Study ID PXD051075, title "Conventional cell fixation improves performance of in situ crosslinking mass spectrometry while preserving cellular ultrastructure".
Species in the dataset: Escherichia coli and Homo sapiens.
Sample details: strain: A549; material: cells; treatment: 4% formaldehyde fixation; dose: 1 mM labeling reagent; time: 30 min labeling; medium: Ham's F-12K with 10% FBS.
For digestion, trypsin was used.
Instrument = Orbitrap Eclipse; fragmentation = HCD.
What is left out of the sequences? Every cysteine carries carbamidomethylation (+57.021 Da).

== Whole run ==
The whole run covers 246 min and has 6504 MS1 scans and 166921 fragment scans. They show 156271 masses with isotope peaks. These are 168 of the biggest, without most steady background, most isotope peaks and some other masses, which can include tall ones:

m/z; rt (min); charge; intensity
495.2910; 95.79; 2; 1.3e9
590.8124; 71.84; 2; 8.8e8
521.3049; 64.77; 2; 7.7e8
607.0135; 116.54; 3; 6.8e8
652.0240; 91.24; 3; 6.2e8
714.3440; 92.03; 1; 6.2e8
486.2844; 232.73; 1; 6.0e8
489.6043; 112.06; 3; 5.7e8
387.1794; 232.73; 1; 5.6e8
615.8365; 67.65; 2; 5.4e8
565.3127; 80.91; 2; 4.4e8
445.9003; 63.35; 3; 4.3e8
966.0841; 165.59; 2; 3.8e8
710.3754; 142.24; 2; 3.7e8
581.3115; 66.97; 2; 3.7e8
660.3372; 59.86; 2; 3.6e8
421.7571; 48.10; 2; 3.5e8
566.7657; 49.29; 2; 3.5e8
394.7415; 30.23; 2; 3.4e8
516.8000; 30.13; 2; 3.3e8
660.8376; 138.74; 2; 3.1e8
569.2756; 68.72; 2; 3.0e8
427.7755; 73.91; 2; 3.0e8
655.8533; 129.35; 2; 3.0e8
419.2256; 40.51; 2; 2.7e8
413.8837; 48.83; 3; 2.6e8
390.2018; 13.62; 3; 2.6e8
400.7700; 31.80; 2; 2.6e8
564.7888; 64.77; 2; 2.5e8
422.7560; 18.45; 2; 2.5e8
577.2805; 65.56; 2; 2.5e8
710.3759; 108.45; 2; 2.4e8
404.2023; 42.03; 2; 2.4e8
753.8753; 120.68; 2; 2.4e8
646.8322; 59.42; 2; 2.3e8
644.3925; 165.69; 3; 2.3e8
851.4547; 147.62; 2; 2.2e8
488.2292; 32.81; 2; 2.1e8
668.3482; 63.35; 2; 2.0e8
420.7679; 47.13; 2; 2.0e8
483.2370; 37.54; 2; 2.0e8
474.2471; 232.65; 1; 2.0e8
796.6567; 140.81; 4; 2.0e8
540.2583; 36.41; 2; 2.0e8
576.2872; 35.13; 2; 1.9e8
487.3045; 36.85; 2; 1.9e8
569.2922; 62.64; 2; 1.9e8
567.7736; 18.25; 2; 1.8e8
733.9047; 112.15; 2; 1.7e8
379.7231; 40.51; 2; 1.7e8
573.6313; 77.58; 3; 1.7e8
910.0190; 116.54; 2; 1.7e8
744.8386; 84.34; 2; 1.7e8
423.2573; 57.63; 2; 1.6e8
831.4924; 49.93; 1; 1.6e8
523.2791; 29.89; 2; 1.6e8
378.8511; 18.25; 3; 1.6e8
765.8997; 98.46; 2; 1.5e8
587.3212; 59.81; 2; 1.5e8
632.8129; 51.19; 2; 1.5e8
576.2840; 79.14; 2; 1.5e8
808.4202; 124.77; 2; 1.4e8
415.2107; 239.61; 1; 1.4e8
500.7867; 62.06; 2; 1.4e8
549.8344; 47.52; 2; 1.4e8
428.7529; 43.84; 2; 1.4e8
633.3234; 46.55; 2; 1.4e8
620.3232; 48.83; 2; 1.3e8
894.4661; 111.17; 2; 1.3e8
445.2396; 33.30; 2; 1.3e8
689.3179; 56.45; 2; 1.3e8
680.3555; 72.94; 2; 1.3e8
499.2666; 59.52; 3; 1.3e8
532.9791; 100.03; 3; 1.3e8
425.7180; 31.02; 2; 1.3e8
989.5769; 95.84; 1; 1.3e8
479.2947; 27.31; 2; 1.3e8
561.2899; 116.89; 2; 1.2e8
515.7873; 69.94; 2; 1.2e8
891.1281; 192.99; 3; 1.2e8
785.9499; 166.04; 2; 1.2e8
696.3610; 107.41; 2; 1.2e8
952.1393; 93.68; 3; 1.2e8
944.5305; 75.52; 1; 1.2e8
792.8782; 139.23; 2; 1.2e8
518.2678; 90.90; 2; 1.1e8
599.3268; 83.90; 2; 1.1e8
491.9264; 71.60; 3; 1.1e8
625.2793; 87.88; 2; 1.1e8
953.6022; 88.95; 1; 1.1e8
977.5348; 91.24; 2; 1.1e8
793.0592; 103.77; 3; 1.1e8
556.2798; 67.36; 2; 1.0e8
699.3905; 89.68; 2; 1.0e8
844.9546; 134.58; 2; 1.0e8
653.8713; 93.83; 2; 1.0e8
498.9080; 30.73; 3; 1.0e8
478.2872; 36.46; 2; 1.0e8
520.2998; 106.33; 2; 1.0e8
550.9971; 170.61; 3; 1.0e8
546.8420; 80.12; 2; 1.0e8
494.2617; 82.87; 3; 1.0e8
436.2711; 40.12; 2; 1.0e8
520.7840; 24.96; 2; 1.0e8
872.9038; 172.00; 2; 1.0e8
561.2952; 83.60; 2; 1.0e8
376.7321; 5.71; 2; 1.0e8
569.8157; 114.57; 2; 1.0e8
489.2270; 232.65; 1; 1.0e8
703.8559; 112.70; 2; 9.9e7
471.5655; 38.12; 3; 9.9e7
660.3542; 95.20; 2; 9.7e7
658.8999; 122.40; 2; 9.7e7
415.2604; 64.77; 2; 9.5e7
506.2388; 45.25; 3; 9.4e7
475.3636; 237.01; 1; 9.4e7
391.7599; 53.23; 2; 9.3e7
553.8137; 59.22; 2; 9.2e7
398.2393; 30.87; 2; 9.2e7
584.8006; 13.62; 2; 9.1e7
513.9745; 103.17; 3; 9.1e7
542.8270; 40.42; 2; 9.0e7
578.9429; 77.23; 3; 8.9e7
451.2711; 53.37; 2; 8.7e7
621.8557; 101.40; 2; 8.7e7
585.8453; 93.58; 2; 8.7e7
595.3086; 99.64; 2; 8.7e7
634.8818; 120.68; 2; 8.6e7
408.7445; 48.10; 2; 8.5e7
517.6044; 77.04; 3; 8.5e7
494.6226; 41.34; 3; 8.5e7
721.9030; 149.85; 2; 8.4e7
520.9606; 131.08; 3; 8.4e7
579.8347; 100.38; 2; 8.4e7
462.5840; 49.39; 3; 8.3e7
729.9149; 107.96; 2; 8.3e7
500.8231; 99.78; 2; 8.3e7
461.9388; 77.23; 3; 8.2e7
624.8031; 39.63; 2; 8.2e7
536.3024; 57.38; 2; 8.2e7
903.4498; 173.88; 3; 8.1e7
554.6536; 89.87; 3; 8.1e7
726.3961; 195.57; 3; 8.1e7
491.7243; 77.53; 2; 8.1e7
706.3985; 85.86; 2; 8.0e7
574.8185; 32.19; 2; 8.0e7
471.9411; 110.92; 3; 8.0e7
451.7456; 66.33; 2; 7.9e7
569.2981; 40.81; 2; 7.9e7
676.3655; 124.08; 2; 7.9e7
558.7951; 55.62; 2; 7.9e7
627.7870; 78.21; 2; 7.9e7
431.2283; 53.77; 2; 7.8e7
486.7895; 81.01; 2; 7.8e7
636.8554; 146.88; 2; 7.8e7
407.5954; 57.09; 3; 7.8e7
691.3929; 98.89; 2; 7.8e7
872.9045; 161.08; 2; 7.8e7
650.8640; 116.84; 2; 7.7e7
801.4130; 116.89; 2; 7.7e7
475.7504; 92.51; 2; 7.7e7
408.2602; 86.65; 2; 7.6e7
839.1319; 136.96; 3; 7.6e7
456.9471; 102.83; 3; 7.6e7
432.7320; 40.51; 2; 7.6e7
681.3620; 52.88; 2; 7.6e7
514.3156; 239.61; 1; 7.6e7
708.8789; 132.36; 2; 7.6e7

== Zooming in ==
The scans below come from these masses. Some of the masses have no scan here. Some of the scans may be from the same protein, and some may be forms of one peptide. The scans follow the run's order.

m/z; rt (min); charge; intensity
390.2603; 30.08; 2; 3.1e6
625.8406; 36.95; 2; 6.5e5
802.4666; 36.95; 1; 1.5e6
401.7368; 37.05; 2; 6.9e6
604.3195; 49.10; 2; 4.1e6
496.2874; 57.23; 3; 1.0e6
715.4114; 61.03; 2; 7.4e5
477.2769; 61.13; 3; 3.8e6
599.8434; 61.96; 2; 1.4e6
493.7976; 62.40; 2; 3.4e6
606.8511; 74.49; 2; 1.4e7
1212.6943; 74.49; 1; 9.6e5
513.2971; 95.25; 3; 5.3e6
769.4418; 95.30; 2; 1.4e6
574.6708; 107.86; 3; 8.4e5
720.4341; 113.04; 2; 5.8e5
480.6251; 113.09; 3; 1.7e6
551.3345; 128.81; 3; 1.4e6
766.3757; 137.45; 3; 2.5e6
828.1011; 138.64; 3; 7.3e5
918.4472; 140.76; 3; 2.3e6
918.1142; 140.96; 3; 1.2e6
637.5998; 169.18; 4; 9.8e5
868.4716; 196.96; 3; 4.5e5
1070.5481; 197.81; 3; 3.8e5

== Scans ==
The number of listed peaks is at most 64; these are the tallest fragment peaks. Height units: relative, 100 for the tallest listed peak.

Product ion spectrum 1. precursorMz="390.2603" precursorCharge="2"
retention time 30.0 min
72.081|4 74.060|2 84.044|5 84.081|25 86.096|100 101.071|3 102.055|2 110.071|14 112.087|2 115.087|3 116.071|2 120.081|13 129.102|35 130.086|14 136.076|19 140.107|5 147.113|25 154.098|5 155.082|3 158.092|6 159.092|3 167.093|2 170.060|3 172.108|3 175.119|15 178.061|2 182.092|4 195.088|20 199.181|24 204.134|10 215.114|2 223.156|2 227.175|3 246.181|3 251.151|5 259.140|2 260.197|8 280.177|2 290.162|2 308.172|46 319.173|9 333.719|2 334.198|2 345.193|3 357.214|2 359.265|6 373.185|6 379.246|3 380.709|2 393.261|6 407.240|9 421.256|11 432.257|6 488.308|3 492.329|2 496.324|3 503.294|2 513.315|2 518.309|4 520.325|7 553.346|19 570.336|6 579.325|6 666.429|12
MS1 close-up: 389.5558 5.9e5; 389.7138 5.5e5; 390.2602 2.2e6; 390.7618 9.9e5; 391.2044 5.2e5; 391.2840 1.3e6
Best hit: LLGHLVK (0.99)
From: Aspartate--tRNA ligase, cytoplasmic (DARS1, P14868)
Identified fragments: y(1) 147.11 | y(2) 246.18 | y(3) 359.27 | y(4) 496.32 | y(5) 553.35 | y(6) 666.43 | y(6)^2 333.72 | b(2) 227.18 | b(4) 421.26 | y(1)-18 129.10 | y(1)-17 130.09 | a(2) 199.18 | a(4) 393.26 | int(GH-28) 167.09 | int(GH) 195.09 | int(HL-28) 223.16 | int(HL) 251.15 | int(LGH) 308.17 | int(GHLV) 407.24 | imm. V 72.08 | imm. K-17 84.08 | imm. L/I 86.10 | imm. H 110.07

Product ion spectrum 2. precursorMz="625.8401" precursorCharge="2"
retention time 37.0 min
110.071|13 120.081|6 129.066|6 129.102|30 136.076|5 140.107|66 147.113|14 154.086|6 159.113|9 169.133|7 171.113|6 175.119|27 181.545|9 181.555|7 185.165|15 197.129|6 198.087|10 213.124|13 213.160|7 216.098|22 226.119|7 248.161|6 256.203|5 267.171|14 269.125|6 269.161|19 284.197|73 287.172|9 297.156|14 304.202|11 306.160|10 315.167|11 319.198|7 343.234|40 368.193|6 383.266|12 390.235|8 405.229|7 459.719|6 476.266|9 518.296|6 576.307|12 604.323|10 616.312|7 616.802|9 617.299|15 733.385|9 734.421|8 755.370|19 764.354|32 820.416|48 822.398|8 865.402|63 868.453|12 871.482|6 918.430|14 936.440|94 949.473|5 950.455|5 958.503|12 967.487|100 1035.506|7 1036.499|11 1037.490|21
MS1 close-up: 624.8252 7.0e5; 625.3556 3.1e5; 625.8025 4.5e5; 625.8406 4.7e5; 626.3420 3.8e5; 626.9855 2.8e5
Best hit: VK(+56.03)FSSQQAATK (0.90)
From: PC4 and SFRS1-interacting protein (PSIP1, O75475)
Identified fragments: y(1) 147.11 | y(2) 248.16 | y(3) 319.20 | y(4) 390.24 | y(8) 820.42 | y(9) 967.49 | y(10)^2 576.31 | b(2) 284.20 | b(4) 518.30 | b(6) 733.39 | y(1)-18 129.10 | y(6)-17^2 315.17 | y(9)-18 949.47 | y(9)-17 950.46 | b(2)-17 267.17 | a(2) 256.20 | imm. F 120.08

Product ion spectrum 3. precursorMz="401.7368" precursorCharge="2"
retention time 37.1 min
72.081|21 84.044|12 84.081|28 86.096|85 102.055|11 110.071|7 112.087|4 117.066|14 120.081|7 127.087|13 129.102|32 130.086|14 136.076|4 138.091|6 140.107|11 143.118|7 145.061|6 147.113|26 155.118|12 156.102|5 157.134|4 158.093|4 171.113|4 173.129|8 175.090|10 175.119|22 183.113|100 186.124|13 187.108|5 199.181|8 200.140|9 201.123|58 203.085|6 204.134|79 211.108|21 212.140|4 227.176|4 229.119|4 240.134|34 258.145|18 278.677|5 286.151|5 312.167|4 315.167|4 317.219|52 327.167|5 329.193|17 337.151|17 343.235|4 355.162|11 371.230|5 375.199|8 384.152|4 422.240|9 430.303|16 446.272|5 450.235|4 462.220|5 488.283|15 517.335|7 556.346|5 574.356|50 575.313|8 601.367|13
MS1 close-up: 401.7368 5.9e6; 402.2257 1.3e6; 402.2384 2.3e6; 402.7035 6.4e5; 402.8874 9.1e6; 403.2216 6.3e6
Best hit: EVGSIIGK (0.99)
From: Poly(rC)-binding protein 1 (PCBP1, Q15365) (or a close relative)
Identified fragments: y(1) 147.11 | y(2) 204.13 | y(3) 317.22 | y(4) 430.30 | y(5) 517.34 | y(6) 574.36 | b(2) 229.12 | y(1)-18 129.10 | y(1)-17 130.09 | y(2)-18 186.12 | y(2)-17 187.11 | y(6)-18 556.35 | y(6)-18^2 278.68 | b(2)-18 211.11 | b(4)-18 355.16 | a(1) 102.06 | a(2) 201.12 | a(3) 258.15 | int(GS-28) 117.07 | int(IG-28) 143.12 | int(GS) 145.06 | int(IG) 171.11 | int(II-28) 199.18 | int(II) 227.18 | int(GSII) 371.23 | imm. V 72.08 | imm. E-18 84.04 | imm. K-17 84.08 | imm. L/I 86.10

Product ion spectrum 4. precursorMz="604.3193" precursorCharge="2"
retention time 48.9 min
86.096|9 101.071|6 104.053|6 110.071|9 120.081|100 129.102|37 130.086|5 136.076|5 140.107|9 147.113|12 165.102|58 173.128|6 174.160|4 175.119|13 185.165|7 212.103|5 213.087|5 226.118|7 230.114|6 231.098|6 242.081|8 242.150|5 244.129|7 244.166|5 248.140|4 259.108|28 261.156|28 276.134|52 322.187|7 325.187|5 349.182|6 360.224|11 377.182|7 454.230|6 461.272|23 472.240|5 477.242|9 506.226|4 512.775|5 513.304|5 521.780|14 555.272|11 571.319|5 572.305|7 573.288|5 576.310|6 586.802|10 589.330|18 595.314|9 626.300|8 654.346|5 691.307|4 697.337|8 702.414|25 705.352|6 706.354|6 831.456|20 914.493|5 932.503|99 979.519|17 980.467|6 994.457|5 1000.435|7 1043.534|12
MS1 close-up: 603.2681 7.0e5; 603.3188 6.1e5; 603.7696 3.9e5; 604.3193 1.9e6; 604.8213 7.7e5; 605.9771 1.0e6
Best hit: FQTEIQTVNK (0.99)
From: Aspartate--tRNA ligase, cytoplasmic (DARS1, P14868)
Identified fragments: y(1) 147.11 | y(2) 261.16 | y(3) 360.22 | y(4) 461.27 | y(5) 589.33 | y(6) 702.41 | y(7) 831.46 | y(8) 932.50 | b(2) 276.13 | b(3) 377.18 | b(4) 506.23 | y(1)-18 129.10 | y(1)-17 130.09 | y(2)-17 244.13 | y(5)-18 571.32 | y(5)-17 572.31 | y(8)-18 914.49 | y(9)-18^2 521.78 | b(2)-17 259.11 | a(2) 248.14 | prec-18^2 595.31 | int(QT-18) 212.10 | int(TE-18) 213.09 | int(QT) 230.11 | int(TE) 231.10 | int(IQ) 242.15 | int(QTEI) 472.24 | imm. L/I 86.10 | imm. Q 101.07 | imm. F 120.08

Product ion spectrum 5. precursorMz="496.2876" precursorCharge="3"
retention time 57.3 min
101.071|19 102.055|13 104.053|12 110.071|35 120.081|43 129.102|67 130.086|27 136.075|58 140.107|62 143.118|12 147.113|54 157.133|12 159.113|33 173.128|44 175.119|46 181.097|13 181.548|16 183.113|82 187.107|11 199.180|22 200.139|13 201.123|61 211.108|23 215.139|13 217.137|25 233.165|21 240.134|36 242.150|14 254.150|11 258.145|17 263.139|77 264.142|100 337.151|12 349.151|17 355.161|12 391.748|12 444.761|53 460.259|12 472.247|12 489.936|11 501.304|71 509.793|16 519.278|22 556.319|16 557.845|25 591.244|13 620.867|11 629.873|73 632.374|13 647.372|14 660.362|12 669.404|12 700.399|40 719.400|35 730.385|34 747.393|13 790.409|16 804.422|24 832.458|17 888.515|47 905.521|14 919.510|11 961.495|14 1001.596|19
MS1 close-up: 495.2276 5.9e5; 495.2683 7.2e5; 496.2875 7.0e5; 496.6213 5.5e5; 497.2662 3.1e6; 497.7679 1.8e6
Compared with scan 3, the neutral mass is about 684.38 Da heavier. Shared peaks include that scan's y(1). Moved by the same mass: scan 3's y(2) to 888.52 (y(8) here), y(3) to 1001.60 (y(9) here).
Best hit: EVGSIIGK(+56.03)KGESVK (0.90)
From: Poly(rC)-binding protein 1 (PCBP1, Q15365) (or a close relative)
Identified fragments: y(1) 147.11 | y(5) 519.28 | y(6) 647.37 | y(8) 888.52 | y(8)^2 444.76 | y(9) 1001.60 | y(9)^2 501.30 | y(10)^2 557.85 | y(12)^2 629.87 | y(1)-18 129.10 | y(1)-17 130.09 | y(12)-18^2 620.87 | b(2)-18 211.11 | b(4)-18 355.16 | a(1) 102.06 | a(2) 201.12 | a(3) 258.15

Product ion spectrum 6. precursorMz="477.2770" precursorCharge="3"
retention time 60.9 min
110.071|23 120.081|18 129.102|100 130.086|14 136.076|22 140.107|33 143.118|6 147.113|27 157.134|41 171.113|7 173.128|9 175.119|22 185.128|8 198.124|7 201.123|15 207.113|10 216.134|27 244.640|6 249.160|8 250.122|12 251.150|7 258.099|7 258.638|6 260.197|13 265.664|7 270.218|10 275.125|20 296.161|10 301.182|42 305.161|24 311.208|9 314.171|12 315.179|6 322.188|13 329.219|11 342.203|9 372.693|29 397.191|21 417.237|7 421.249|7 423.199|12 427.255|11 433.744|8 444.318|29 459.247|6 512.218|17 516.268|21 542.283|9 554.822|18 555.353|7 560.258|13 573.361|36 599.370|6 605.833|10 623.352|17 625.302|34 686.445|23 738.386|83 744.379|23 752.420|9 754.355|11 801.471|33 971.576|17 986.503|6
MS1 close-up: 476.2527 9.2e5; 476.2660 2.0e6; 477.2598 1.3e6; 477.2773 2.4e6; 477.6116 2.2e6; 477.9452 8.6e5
Best hit: ALHHGIDLEK(+56.03)IK (0.90)
From: Aspartate--tRNA ligase, cytoplasmic (DARS1, P14868)
Identified fragments: y(1) 147.11 | y(2) 260.20 | y(3) 444.32 | y(4) 573.36 | y(5) 686.45 | y(6) 801.47 | y(8) 971.58 | y(9)^2 554.82 | y(10)^2 623.35 | b(2) 185.13 | b(3) 322.19 | b(4) 459.25 | b(5) 516.27 | b(5)^2 258.64 | b(6)^2 315.18 | b(7) 744.38 | b(7)^2 372.69 | b(9) 986.50 | y(1)-18 129.10 | y(1)-17 130.09 | y(4)-18 555.35 | a(2) 157.13 | int(IDL) 342.20 | int(HGID) 423.20 | int(LEK(+56.03)) 427.26 | int(DLEK(+56.03)) 542.28 | imm. H 110.07

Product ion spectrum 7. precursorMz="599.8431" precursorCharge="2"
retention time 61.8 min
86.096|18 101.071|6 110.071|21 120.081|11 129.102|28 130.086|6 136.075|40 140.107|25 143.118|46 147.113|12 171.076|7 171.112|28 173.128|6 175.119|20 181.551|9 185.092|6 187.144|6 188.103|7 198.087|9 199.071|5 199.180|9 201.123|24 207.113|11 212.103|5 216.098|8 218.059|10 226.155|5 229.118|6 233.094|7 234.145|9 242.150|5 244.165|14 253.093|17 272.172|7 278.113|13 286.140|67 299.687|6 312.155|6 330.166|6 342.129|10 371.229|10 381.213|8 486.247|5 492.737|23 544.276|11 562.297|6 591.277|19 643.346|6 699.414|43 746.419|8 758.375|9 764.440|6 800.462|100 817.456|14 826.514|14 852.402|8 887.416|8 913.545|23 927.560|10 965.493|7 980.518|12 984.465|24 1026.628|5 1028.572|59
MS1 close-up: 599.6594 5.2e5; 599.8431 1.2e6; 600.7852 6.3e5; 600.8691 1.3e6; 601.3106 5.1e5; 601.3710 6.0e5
Best hit: AVDITTPK(+56.03)AAR (0.90)
From: PC4 and SFRS1-interacting protein (PSIP1, O75475)
Identified fragments: y(1) 175.12 | y(5)^2 299.69 | y(6) 699.41 | y(7) 800.46 | y(8) 913.55 | y(9) 1028.57 | b(2) 171.11 | b(3) 286.14 | b(4)-18 381.21 | a(2) 143.12 | int(DI-28) 201.12 | int(DI) 229.12 | int(DIT-18) 312.16 | int(DIT) 330.17 | imm. L/I 86.10

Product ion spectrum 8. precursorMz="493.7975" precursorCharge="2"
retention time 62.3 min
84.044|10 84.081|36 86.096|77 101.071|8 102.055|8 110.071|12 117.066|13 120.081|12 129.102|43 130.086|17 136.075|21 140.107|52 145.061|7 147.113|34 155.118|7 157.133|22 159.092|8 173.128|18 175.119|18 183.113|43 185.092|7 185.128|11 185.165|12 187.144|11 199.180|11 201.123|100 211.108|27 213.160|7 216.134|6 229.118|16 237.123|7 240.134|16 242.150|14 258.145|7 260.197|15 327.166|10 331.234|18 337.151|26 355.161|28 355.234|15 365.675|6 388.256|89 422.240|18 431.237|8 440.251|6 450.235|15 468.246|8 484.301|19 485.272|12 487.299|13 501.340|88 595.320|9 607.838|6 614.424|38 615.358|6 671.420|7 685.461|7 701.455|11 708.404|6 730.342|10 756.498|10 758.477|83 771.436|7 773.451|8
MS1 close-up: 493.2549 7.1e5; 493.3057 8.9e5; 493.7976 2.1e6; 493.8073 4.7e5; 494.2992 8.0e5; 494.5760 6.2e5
Against scan 5, the neutral mass is about 500.26 Da lighter. Shared peaks include scan 5's y(1). Shifted by that mass: scan 5's y(8) to 388.26 (y(3) here), y(9) to 501.34 (y(4) here).
Best hit: EVGSIIGK(+56.03)K (0.90)
From: Poly(rC)-binding protein 1 (PCBP1, Q15365) (or a close relative)
Identified fragments: y(1) 147.11 | y(2) 331.23 | y(3) 388.26 | y(4) 501.34 | y(5) 614.42 | y(6) 701.46 | y(7) 758.48 | b(2) 229.12 | y(1)-18 129.10 | y(1)-17 130.09 | b(2)-18 211.11 | b(4)-18 355.16 | b(5)-18 468.25 | a(1) 102.06 | a(2) 201.12 | a(3) 258.15 | int(GS-28) 117.07 | int(GS) 145.06 | int(GK(+56.03)) 242.15 | int(IGK(+56.03)) 355.23 | imm. E-18 84.04 | imm. K-17 84.08 | imm. L/I 86.10

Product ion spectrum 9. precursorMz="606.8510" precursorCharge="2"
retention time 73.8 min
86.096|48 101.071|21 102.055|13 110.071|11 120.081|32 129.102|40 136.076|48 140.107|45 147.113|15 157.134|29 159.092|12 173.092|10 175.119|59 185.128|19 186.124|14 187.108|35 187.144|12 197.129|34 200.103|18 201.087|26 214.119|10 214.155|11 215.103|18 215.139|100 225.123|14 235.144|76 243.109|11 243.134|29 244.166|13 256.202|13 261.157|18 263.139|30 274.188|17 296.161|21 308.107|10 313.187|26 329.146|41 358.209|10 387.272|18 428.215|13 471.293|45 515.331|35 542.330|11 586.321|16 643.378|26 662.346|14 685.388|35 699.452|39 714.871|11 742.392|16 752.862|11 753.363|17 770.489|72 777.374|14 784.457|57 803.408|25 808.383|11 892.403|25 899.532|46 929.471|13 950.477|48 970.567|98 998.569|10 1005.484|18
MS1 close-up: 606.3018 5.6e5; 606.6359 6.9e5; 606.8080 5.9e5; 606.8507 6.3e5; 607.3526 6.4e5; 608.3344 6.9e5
Best hit: EIAEAK(+56.03)QIVR (0.90)
From: THO complex subunit 2 (THOC2, Q8NI27)
Identified fragments: y(1) 175.12 | y(2) 274.19 | y(3) 387.27 | y(4) 515.33 | y(5) 699.45 | y(6) 770.49 | y(7) 899.53 | y(8) 970.57 | y(9)^2 542.33 | b(2) 243.13 | b(2)-18 225.12 | b(3)-18 296.16 | a(1) 102.06 | a(2) 215.14 | imm. L/I 86.10 | imm. Q 101.07

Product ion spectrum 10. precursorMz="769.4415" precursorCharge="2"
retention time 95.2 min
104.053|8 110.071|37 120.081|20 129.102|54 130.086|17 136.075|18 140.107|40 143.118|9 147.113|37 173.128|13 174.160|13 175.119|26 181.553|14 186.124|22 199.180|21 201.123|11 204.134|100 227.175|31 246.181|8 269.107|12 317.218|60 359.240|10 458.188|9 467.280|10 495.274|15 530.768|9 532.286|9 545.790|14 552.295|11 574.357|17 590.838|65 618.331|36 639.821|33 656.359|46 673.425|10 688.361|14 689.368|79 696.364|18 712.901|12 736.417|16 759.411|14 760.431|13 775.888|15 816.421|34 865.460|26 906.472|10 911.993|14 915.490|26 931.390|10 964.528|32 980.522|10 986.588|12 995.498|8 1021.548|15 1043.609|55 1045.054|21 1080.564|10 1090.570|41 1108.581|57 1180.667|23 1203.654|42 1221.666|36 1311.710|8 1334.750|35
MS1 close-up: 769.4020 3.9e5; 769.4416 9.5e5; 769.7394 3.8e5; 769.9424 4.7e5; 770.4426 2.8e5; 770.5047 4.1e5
Against scan 3, this peptide measures about 735.41 Da heavier. The peaks in common include scan 3's y(1), y(2), y(3) and y(6). Shifted by that mass: that scan's b(2) to 964.53 (b(8) here).
Best hit: LLMHGK(+56.03)EVGSIIGK (0.90)
From: Poly(rC)-binding protein 1 (PCBP1, Q15365) (or a close relative)
Identified fragments: y(1) 147.11 | y(2) 204.13 | y(3) 317.22 | y(6) 574.36 | y(7) 673.43 | y(9) 986.59 | y(10) 1043.61 | y(11) 1180.67 | y(11)^2 590.84 | y(12) 1311.71 | y(12)^2 656.36 | y(13)^2 712.90 | b(2) 227.18 | b(4) 495.27 | b(5) 552.30 | b(6) 736.42 | b(7) 865.46 | b(8) 964.53 | b(9) 1021.55 | b(10) 1108.58 | b(11) 1221.67 | b(12) 1334.75 | y(1)-18 129.10 | y(1)-17 130.09 | y(2)-18 186.12 | b(10)-18 1090.57 | b(10)-18^2 545.79 | b(11)-18 1203.65 | a(2) 199.18 | a(4) 467.28 | prec-18^2 760.43 | int(SI-28) 173.13 | int(SI) 201.12 | int(MH) 269.11 | imm. M 104.05 | imm. H 110.07

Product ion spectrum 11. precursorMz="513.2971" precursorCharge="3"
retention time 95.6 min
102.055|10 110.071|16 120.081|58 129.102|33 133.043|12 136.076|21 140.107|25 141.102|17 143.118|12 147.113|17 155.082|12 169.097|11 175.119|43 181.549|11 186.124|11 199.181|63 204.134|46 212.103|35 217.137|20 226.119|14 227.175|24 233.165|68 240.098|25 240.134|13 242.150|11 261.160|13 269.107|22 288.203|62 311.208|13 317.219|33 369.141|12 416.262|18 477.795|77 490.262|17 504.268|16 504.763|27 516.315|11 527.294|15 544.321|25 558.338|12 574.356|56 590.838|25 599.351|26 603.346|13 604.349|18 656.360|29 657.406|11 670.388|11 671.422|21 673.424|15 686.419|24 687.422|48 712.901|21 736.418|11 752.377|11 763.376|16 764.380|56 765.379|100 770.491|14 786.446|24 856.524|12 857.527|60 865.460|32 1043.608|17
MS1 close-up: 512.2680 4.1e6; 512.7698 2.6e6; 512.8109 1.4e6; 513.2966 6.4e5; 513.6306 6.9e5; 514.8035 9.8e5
The same neutral mass as scan 10, in a different charge state and at about the same time. Shared peaks include scan 10's y(2), y(3), y(6), y(7), y(10), y(11)^2, y(12)^2 and y(13)^2.
Best hit: LLMHGK(+56.03)EVGSIIGK (0.90)
From: Poly(rC)-binding protein 1 (PCBP1, Q15365) (or a close relative)
Identified fragments: y(1) 147.11 | y(2) 204.13 | y(3) 317.22 | y(6) 574.36 | y(7) 673.42 | y(10) 1043.61 | y(11)^2 590.84 | y(12)^2 656.36 | y(13)^2 712.90 | b(2) 227.18 | b(6) 736.42 | b(7) 865.46 | y(1)-18 129.10 | y(2)-18 186.12 | a(2) 199.18 | imm. E 102.06 | imm. H 110.07

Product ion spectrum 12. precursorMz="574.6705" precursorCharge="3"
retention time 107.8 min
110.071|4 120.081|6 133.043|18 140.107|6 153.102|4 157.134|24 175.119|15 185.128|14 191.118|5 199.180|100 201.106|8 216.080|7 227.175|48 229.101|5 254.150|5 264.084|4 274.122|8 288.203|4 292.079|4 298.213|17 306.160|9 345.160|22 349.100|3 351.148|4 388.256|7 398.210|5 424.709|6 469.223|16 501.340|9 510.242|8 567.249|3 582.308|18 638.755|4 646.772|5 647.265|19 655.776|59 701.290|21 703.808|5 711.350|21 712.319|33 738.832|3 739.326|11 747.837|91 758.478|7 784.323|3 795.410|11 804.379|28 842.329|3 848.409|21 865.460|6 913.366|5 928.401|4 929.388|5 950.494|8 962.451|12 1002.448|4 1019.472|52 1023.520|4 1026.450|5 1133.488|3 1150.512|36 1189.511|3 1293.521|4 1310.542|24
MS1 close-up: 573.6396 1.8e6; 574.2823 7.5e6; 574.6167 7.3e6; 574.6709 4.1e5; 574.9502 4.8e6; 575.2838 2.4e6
Best hit: LLMHGK(+56.03)EVGSIIGKK(+56.03) (0.35); alternatively LLMHGK(+56.03)EVGSIIGK(+56.03)K (0.05)
Positional isomers that this scan does not fully resolve.
From: Poly(rC)-binding protein 1 (PCBP1, Q15365) (or a close relative), if the peptide is right
Identified fragments (top candidate): y(3) 388.26 | y(4) 501.34 | y(7) 758.48 | b(2) 227.18 | b(7) 865.46 | y(1)-18 185.13 | a(2) 199.18 | imm. H 110.07

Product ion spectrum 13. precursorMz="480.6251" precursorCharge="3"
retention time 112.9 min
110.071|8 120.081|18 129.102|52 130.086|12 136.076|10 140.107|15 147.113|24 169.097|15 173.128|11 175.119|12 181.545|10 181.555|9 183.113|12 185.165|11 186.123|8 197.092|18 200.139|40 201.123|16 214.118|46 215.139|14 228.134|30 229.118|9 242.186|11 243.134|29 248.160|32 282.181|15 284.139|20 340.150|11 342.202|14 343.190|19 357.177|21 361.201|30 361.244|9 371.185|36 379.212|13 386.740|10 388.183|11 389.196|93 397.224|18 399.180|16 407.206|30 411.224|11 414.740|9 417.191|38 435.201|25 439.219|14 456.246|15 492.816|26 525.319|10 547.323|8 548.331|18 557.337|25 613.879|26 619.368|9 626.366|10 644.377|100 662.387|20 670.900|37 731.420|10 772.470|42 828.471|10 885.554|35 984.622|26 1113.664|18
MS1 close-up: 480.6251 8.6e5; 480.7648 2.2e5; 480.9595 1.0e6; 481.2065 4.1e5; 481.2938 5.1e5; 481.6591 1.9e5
Best hit: VNLEVIKPWITK (0.99)
From: Serine/arginine repetitive matrix protein 1 (SRRM1, Q8IYB3)
Identified fragments: y(1) 147.11 | y(2) 248.16 | y(3) 361.24 | y(4) 547.32 | y(5) 644.38 | y(6) 772.47 | y(6)^2 386.74 | y(7) 885.55 | y(8) 984.62 | y(8)^2 492.82 | y(9) 1113.66 | y(9)^2 557.34 | y(10)^2 613.88 | y(11)^2 670.90 | b(2) 214.12 | b(4) 456.25 | y(1)-18 129.10 | y(1)-17 130.09 | y(5)-18 626.37 | y(9)-18^2 548.33 | y(11)-17^2 662.39 | b(2)-17 197.09 | b(4)-17 439.22 | a(2) 186.12 | int(NL-28) 200.14 | int(EV-28) 201.12 | int(IT) 215.14 | int(NL) 228.13 | int(EV) 229.12 | int(IK) 242.19 | int(LE) 243.13 | int(PW) 284.14 | int(LEV) 342.20 | int(NLE) 357.18 | int(PWI) 397.22 | int(IKPW) 525.32

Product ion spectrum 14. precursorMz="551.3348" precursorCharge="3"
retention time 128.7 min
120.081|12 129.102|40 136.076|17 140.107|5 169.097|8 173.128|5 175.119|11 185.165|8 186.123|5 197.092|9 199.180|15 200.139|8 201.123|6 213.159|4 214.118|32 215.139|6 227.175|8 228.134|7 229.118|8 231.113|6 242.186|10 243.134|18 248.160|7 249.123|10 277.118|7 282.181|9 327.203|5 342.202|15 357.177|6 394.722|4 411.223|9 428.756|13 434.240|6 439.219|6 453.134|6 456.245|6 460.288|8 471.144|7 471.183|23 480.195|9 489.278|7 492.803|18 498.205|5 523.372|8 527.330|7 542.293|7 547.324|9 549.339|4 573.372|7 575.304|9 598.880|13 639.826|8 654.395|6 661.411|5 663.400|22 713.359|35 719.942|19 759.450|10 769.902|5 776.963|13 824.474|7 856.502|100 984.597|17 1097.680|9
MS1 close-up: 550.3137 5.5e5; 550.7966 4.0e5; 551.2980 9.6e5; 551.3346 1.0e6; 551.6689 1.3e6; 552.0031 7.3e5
Against scan 13, the neutral mass is about 212.13 Da heavier. The peaks in common include that scan's b(2) and b(4). Shifted by that mass: scan 13's y(2) to 460.29 (y(3) here), y(3) to 573.37 (y(4) here), y(4) to 759.45 (y(5) here), y(5) to 856.50 (y(6) here), y(6) to 984.60 (y(7) here).
Best hit: VNLEVIKPWITK(+56.03)R (0.80)
From: Serine/arginine repetitive matrix protein 1 (SRRM1, Q8IYB3), if the peptide is right
Identified fragments: y(1) 175.12 | y(3) 460.29 | y(4) 573.37 | y(5) 759.45 | y(6) 856.50 | y(6)^2 428.76 | y(7) 984.60 | y(7)^2 492.80 | y(8) 1097.68 | y(8)^2 549.34 | y(9)^2 598.88 | y(10)^2 663.40 | y(11)^2 719.94 | y(12)^2 776.96 | b(2) 214.12 | b(3) 327.20 | b(4) 456.25 | y(10)-18^2 654.40 | b(2)-17 197.09 | b(4)-17 439.22 | a(2) 186.12 | int(VI-28) 185.17 | int(NL-28) 200.14 | int(EV-28) 201.12 | int(VI) 213.16 | int(IT) 215.14 | int(NL) 228.13 | int(EV) 229.12 | int(IK) 242.19 | int(LE) 243.13 | int(LEV) 342.20 | int(NLE) 357.18

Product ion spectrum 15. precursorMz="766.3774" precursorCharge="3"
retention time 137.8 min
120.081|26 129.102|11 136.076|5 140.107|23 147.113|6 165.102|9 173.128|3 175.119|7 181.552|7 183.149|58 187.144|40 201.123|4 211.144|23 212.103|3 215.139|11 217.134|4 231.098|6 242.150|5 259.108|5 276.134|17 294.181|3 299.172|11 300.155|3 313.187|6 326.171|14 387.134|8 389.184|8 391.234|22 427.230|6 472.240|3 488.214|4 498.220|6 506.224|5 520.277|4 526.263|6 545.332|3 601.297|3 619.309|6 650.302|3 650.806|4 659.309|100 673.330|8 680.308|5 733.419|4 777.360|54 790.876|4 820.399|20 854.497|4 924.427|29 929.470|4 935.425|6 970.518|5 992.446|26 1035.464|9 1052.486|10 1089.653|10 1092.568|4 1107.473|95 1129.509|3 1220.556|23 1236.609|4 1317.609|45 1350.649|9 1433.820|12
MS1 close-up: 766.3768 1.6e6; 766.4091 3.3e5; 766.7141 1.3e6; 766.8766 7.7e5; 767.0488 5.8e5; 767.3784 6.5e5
Relative to scan 4, the neutral mass is about 1089.49 Da heavier. Recurring here: scan 4's b(2), b(4) and y(1). Moved by the same mass: scan 4's y(2) to 1350.65 (y(10) here).
Best hit: FQTEIQTVNK(+56.03)QFPCEPFK (0.90)
From: Aspartate--tRNA ligase, cytoplasmic (DARS1, P14868)
Identified fragments: y(1) 147.11 | y(2) 294.18 | y(3) 391.23 | y(4) 520.28 | y(5) 680.31 | y(6) 777.36 | y(6)^2 389.18 | y(7) 924.43 | y(8) 1052.49 | y(9) 1236.61 | y(10) 1350.65 | b(2) 276.13 | b(4) 506.22 | b(5) 619.31 | y(1)-18 129.10 | y(8)-17 1035.46 | b(2)-17 259.11 | b(4)-18 488.21 | b(5)-18 601.30 | b(8)-18 929.47 | int(PCE) 387.13 | int(NK(+56.03)Q) 427.23 | int(QTEI) 472.24 | imm. F 120.08

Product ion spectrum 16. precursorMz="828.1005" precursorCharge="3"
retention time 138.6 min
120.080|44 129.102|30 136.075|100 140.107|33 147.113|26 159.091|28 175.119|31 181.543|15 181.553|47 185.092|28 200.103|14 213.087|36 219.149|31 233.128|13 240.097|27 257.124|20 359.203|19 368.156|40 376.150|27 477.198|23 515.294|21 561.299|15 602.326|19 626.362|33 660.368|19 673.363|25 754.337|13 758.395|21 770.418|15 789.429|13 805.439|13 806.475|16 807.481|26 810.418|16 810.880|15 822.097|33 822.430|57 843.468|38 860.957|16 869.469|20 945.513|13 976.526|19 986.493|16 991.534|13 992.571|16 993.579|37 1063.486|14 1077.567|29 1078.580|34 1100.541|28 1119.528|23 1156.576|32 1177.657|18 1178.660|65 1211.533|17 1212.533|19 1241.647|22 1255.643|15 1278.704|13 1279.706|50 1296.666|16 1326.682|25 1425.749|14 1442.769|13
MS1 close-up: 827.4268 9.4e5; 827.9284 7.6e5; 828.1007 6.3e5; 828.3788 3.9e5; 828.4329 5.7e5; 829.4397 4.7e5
Best hit: QQQFNVQALVAVGDHASK(+56.03)QMVK (0.35)
From: Aspartate--tRNA ligase, cytoplasmic (DARS1, P14868), if the peptide is right
Identified fragments: y(1) 147.11 | y(10) 1156.58 | y(11) 1255.64 | y(12) 1326.68 | y(13) 1425.75 | y(15)^2 805.44 | y(16)^2 869.47 | b(2) 257.12 | y(1)-18 129.10 | y(16)-17^2 860.96 | b(2)-17 240.10 | b(3)-17 368.16 | prec-18^3 822.10 | prec-17^3 822.43 | prec^2 1241.65 | imm. F 120.08

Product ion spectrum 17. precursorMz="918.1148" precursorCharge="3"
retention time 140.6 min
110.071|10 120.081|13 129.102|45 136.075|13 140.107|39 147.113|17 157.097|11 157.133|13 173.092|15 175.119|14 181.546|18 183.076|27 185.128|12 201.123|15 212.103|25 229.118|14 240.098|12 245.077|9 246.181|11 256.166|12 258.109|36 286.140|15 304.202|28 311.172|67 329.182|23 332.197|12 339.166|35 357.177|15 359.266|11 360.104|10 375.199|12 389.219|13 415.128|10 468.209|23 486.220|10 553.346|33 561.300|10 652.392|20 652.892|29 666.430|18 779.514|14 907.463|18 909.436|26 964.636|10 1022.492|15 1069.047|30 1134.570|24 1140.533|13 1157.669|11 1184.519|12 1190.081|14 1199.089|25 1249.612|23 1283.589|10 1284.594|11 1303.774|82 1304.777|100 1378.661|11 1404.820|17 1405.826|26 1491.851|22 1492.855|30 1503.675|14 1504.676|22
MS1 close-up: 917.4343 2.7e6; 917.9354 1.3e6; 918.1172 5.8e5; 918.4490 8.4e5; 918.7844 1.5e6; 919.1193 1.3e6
Compared with scan 1, this peptide measures about 1972.82 Da heavier. The peaks in common include scan 1's y(1), y(2), y(3), y(5) and y(6).
Best hit: EAGVEMGDEDDLSTPNEK(+56.03)LLGHLVK (0.85)
From: Aspartate--tRNA ligase, cytoplasmic (DARS1, P14868)
Identified fragments: y(1) 147.11 | y(2) 246.18 | y(3) 359.27 | y(5) 553.35 | y(6) 666.43 | y(7) 779.51 | y(11) 1303.77 | y(11)^2 652.39 | y(12) 1404.82 | y(13) 1491.85 | b(3) 258.11 | b(4) 357.18 | b(5) 486.22 | y(1)-18 129.10 | y(21)-17^2 1190.08 | b(2)-18 183.08 | b(3)-18 240.10 | b(4)-18 339.17 | b(5)-18 468.21 | a(2) 173.09 | a(4) 329.18 | int(GVE) 286.14 | int(DED) 360.10 | imm. H 110.07 | y(11)^2+i 652.89 | y(11)+i 1304.78 | y(12)+i 1405.83 | y(13)+i 1492.86

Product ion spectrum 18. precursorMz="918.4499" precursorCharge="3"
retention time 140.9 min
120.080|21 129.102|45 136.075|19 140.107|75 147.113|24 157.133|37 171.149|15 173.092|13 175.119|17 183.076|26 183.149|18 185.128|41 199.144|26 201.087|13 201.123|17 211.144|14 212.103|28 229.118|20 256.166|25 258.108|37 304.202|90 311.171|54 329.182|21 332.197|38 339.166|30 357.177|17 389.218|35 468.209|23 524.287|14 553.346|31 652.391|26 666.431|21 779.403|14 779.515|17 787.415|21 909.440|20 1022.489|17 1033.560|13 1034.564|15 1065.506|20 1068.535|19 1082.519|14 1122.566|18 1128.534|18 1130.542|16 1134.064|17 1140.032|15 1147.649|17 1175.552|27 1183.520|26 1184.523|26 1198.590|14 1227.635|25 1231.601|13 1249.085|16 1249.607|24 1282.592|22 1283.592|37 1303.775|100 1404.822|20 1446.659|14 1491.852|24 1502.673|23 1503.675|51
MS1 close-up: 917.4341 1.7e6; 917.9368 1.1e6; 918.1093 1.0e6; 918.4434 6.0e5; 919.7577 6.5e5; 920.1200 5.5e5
Best hit: EAGVEMGDEDDLSTPNEK(+56.03)LLGHLVK via the M+1 peak (0.90)
From: Aspartate--tRNA ligase, cytoplasmic (DARS1, P14868)
Identified fragments: y(1) 147.11 | y(5) 553.35 | y(6) 666.43 | y(7) 779.52 | y(11) 1303.78 | y(11)^2 652.39 | y(12) 1404.82 | y(13) 1491.85 | y(19)^2 1068.54 | y(20)^2 1134.06 | y(21)^2 1198.59 | b(2) 201.09 | b(3) 258.11 | b(4) 357.18 | y(1)-18 129.10 | b(2)-18 183.08 | b(4)-18 339.17 | b(5)-18 468.21 | a(2) 173.09 | a(4) 329.18

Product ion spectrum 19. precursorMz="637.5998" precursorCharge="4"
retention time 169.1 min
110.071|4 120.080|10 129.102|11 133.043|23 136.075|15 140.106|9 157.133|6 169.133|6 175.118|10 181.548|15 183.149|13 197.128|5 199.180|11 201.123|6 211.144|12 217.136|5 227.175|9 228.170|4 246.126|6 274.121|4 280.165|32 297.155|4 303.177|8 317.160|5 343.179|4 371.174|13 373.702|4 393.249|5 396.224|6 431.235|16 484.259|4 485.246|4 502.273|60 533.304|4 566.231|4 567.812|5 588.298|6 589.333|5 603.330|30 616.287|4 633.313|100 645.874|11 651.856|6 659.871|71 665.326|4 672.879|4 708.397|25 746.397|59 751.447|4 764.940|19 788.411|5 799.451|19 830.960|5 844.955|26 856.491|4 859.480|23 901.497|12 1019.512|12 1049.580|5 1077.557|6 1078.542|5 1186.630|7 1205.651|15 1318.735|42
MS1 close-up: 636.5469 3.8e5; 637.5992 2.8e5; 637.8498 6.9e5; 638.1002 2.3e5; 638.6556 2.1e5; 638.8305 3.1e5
Best hit: LKDALLDHDLALPLCLLMAQQR (0.99)
From: THO complex subunit 2 (THOC2, Q8NI27)
Identified fragments: y(1) 175.12 | y(2) 303.18 | y(3) 431.24 | y(4) 502.27 | y(5) 633.31 | y(5)^2 317.16 | y(6) 746.40 | y(6)^2 373.70 | y(7) 859.48 | y(8) 1019.51 | b(10)^2 567.81 | b(11) 1205.65 | b(11)^2 603.33 | b(12) 1318.74 | b(12)^2 659.87 | b(13)^2 708.40 | b(14)^2 764.94 | b(15)^2 844.96 | b(16)^2 901.50 | y(4)-18 484.26 | y(4)-17 485.25 | y(5)-17 616.29 | int(LP-28) 183.15 | int(LL-28) 199.18 | int(LP) 211.14 | int(LL) 227.18 | int(LC-28) 246.13 | int(LC) 274.12 | int(PLC) 371.17 | imm. H 110.07 | imm. C(cam) 133.04

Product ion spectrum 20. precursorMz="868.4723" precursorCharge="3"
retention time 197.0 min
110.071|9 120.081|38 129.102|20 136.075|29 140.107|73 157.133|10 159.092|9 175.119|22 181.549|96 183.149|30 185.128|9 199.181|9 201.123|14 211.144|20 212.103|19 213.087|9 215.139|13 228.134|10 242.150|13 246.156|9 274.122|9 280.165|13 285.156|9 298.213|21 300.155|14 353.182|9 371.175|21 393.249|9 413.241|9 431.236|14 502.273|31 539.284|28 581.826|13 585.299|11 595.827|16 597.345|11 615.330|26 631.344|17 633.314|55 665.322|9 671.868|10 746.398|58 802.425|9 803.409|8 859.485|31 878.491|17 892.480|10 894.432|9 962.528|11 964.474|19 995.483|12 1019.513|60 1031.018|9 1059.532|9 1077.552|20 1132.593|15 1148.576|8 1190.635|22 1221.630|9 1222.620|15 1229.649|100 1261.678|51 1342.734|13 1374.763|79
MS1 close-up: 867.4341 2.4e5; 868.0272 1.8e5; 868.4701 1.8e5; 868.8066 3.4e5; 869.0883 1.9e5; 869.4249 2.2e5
Against scan 19, this peptide measures about 56.02 Da heavier. Shared peaks include that scan's y(1), y(3), y(4), y(5), y(6), y(7) and y(8). Moved by the same mass, divided by the ion's charge: scan 19's b(10)^2 to 595.83, b(11) to 1261.68, b(11)^2 to 631.34, b(12) to 1374.76.
Best hit: LK(+56.03)DALLDHDLALPLCLLMAQQR (0.90)
From: THO complex subunit 2 (THOC2, Q8NI27)
Identified fragments: y(1) 175.12 | y(3) 431.24 | y(4) 502.27 | y(5) 633.31 | y(6) 746.40 | y(7) 859.49 | y(8) 1019.51 | y(9) 1132.59 | y(10) 1229.65 | y(10)^2 615.33 | y(11) 1342.73 | y(11)^2 671.87 | b(2) 298.21 | b(3) 413.24 | b(8) 962.53 | b(9) 1077.55 | b(9)^2 539.28 | b(10) 1190.64 | b(10)^2 595.83 | b(11) 1261.68 | b(11)^2 631.34 | b(12) 1374.76 | int(AL-28) 157.13 | int(LP-28) 183.15 | int(AL) 185.13 | int(LP) 211.14 | int(LC) 274.12 | int(K(+56.03)D) 300.16 | int(PLC) 371.18 | int(PLCLL) 597.35 | imm. H 110.07

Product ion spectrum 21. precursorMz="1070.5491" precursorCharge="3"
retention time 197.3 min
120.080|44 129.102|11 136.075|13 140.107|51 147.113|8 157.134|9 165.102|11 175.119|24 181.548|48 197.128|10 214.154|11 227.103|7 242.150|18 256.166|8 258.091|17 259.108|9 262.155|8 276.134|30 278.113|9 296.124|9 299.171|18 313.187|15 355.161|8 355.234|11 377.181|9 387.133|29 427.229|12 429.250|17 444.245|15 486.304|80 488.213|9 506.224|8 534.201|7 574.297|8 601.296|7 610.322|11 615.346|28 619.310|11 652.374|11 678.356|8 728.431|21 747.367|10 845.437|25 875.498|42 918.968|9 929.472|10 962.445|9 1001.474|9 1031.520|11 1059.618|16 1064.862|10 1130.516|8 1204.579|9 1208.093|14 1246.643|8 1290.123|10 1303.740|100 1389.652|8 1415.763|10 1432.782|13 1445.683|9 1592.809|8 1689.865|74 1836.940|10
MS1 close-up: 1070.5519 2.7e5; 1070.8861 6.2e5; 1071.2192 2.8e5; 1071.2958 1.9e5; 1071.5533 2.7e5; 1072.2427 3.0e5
Relative to scan 15, the neutral mass is about 912.52 Da heavier. Shared peaks include that scan's b(2), b(4) and b(5). Shifted by that mass: that scan's y(1) to 1059.62 (y(8) here), y(3) to 1303.74 (y(10) here), y(4) to 1432.78 (y(11) here), y(5) to 1592.81 (y(12) here), y(6) to 1689.87 (y(13) here).
Best hit: FQTEIQTVNK(+56.03)QFPCEPFK(+56.03)FLEPTLR (0.90)
From: Aspartate--tRNA ligase, cytoplasmic (DARS1, P14868)
Identified fragments: y(1) 175.12 | y(4) 486.30 | y(5) 615.35 | y(6) 728.43 | y(7) 875.50 | y(8) 1059.62 | y(10) 1303.74 | y(10)^2 652.37 | y(11) 1432.78 | y(12) 1592.81 | y(13) 1689.87 | y(13)^2 845.44 | y(14) 1836.94 | y(14)^2 918.97 | b(2) 276.13 | b(3) 377.18 | b(4) 506.22 | b(5) 619.31 | b(6) 747.37 | y(5)-18^2 299.17 | y(7)-18^2 429.25 | y(11)-17 1415.76 | b(2)-17 259.11 | b(4)-18 488.21 | b(5)-18 601.30 | b(8)-18 929.47 | b(11)-18^2 678.36 | int(IQ-28) 214.15 | int(EP) 227.10 | int(IQ) 242.15 | int(PC) 258.09 | int(K(+56.03)Q) 313.19 | int(PCE) 387.13 | int(NK(+56.03)Q) 427.23 | int(FPCE) 534.20 | int(NK(+56.03)QF) 574.30 | imm. F 120.08

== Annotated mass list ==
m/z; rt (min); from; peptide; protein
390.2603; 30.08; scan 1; LLGHLVK; DARS1
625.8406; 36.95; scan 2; VK(+56.03)FSSQQAATK; PSIP1
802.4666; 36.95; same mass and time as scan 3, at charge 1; EVGSIIGK; PCBP1 (or a close relative)
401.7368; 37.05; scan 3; EVGSIIGK; PCBP1 (or a close relative)
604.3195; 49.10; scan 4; FQTEIQTVNK; DARS1
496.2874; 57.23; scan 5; EVGSIIGK(+56.03)KGESVK; PCBP1 (or a close relative)
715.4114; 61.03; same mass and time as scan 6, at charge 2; ALHHGIDLEK(+56.03)IK; DARS1
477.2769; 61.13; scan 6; ALHHGIDLEK(+56.03)IK; DARS1
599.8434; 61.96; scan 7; AVDITTPK(+56.03)AAR; PSIP1
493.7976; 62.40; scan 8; EVGSIIGK(+56.03)K; PCBP1 (or a close relative)
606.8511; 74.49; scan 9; EIAEAK(+56.03)QIVR; THOC2
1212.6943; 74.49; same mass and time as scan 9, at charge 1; EIAEAK(+56.03)QIVR; THOC2
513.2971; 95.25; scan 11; LLMHGK(+56.03)EVGSIIGK; PCBP1 (or a close relative)
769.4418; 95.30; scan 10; LLMHGK(+56.03)EVGSIIGK; PCBP1 (or a close relative)
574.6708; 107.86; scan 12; LLMHGK(+56.03)EVGSIIGKK(+56.03) (only a guess); PCBP1 (or a close relative), if the peptide is right
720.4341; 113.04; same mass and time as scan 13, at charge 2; VNLEVIKPWITK; SRRM1
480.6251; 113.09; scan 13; VNLEVIKPWITK; SRRM1
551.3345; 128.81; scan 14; VNLEVIKPWITK(+56.03)R (uncertain); SRRM1, if the peptide is right
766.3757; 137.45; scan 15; FQTEIQTVNK(+56.03)QFPCEPFK; DARS1
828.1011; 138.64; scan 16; QQQFNVQALVAVGDHASK(+56.03)QMVK (only a guess); DARS1, if the peptide is right
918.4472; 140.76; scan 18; EAGVEMGDEDDLSTPNEK(+56.03)LLGHLVK via the M+1 peak; DARS1
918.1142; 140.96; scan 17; EAGVEMGDEDDLSTPNEK(+56.03)LLGHLVK; DARS1
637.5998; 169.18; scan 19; LKDALLDHDLALPLCLLMAQQR; THOC2
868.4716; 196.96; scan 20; LK(+56.03)DALLDHDLALPLCLLMAQQR; THOC2
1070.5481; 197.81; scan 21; FQTEIQTVNK(+56.03)QFPCEPFK(+56.03)FLEPTLR; DARS1

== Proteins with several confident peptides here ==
- Scans 1, 4, 6, 15, 17, 18 and 21: 6 peptides of Aspartate--tRNA ligase, cytoplasmic (DARS1, P14868). These scans cover residues 321-345, 357-381 and 442-453 of its 501 residues. Scan 16 may belong here too.
- Scans 2 and 7: 2 peptides of PC4 and SFRS1-interacting protein (PSIP1, O75475). These scans cover residues 90-100 and 136-146 of its 530 residues.
- Scans 3, 5, 8, 10 and 11: 4 peptides of Poly(rC)-binding protein 1 (PCBP1, Q15365). These scans cover residues 18-37 of its 356 residues. Each could also come from a close relative. Scan 12 may belong here too.
- Scans 9, 19 and 20: 2 peptides of THO complex subunit 2 (THOC2, Q8NI27). These scans cover residues 302-311 and 729-750 of its 1593 residues.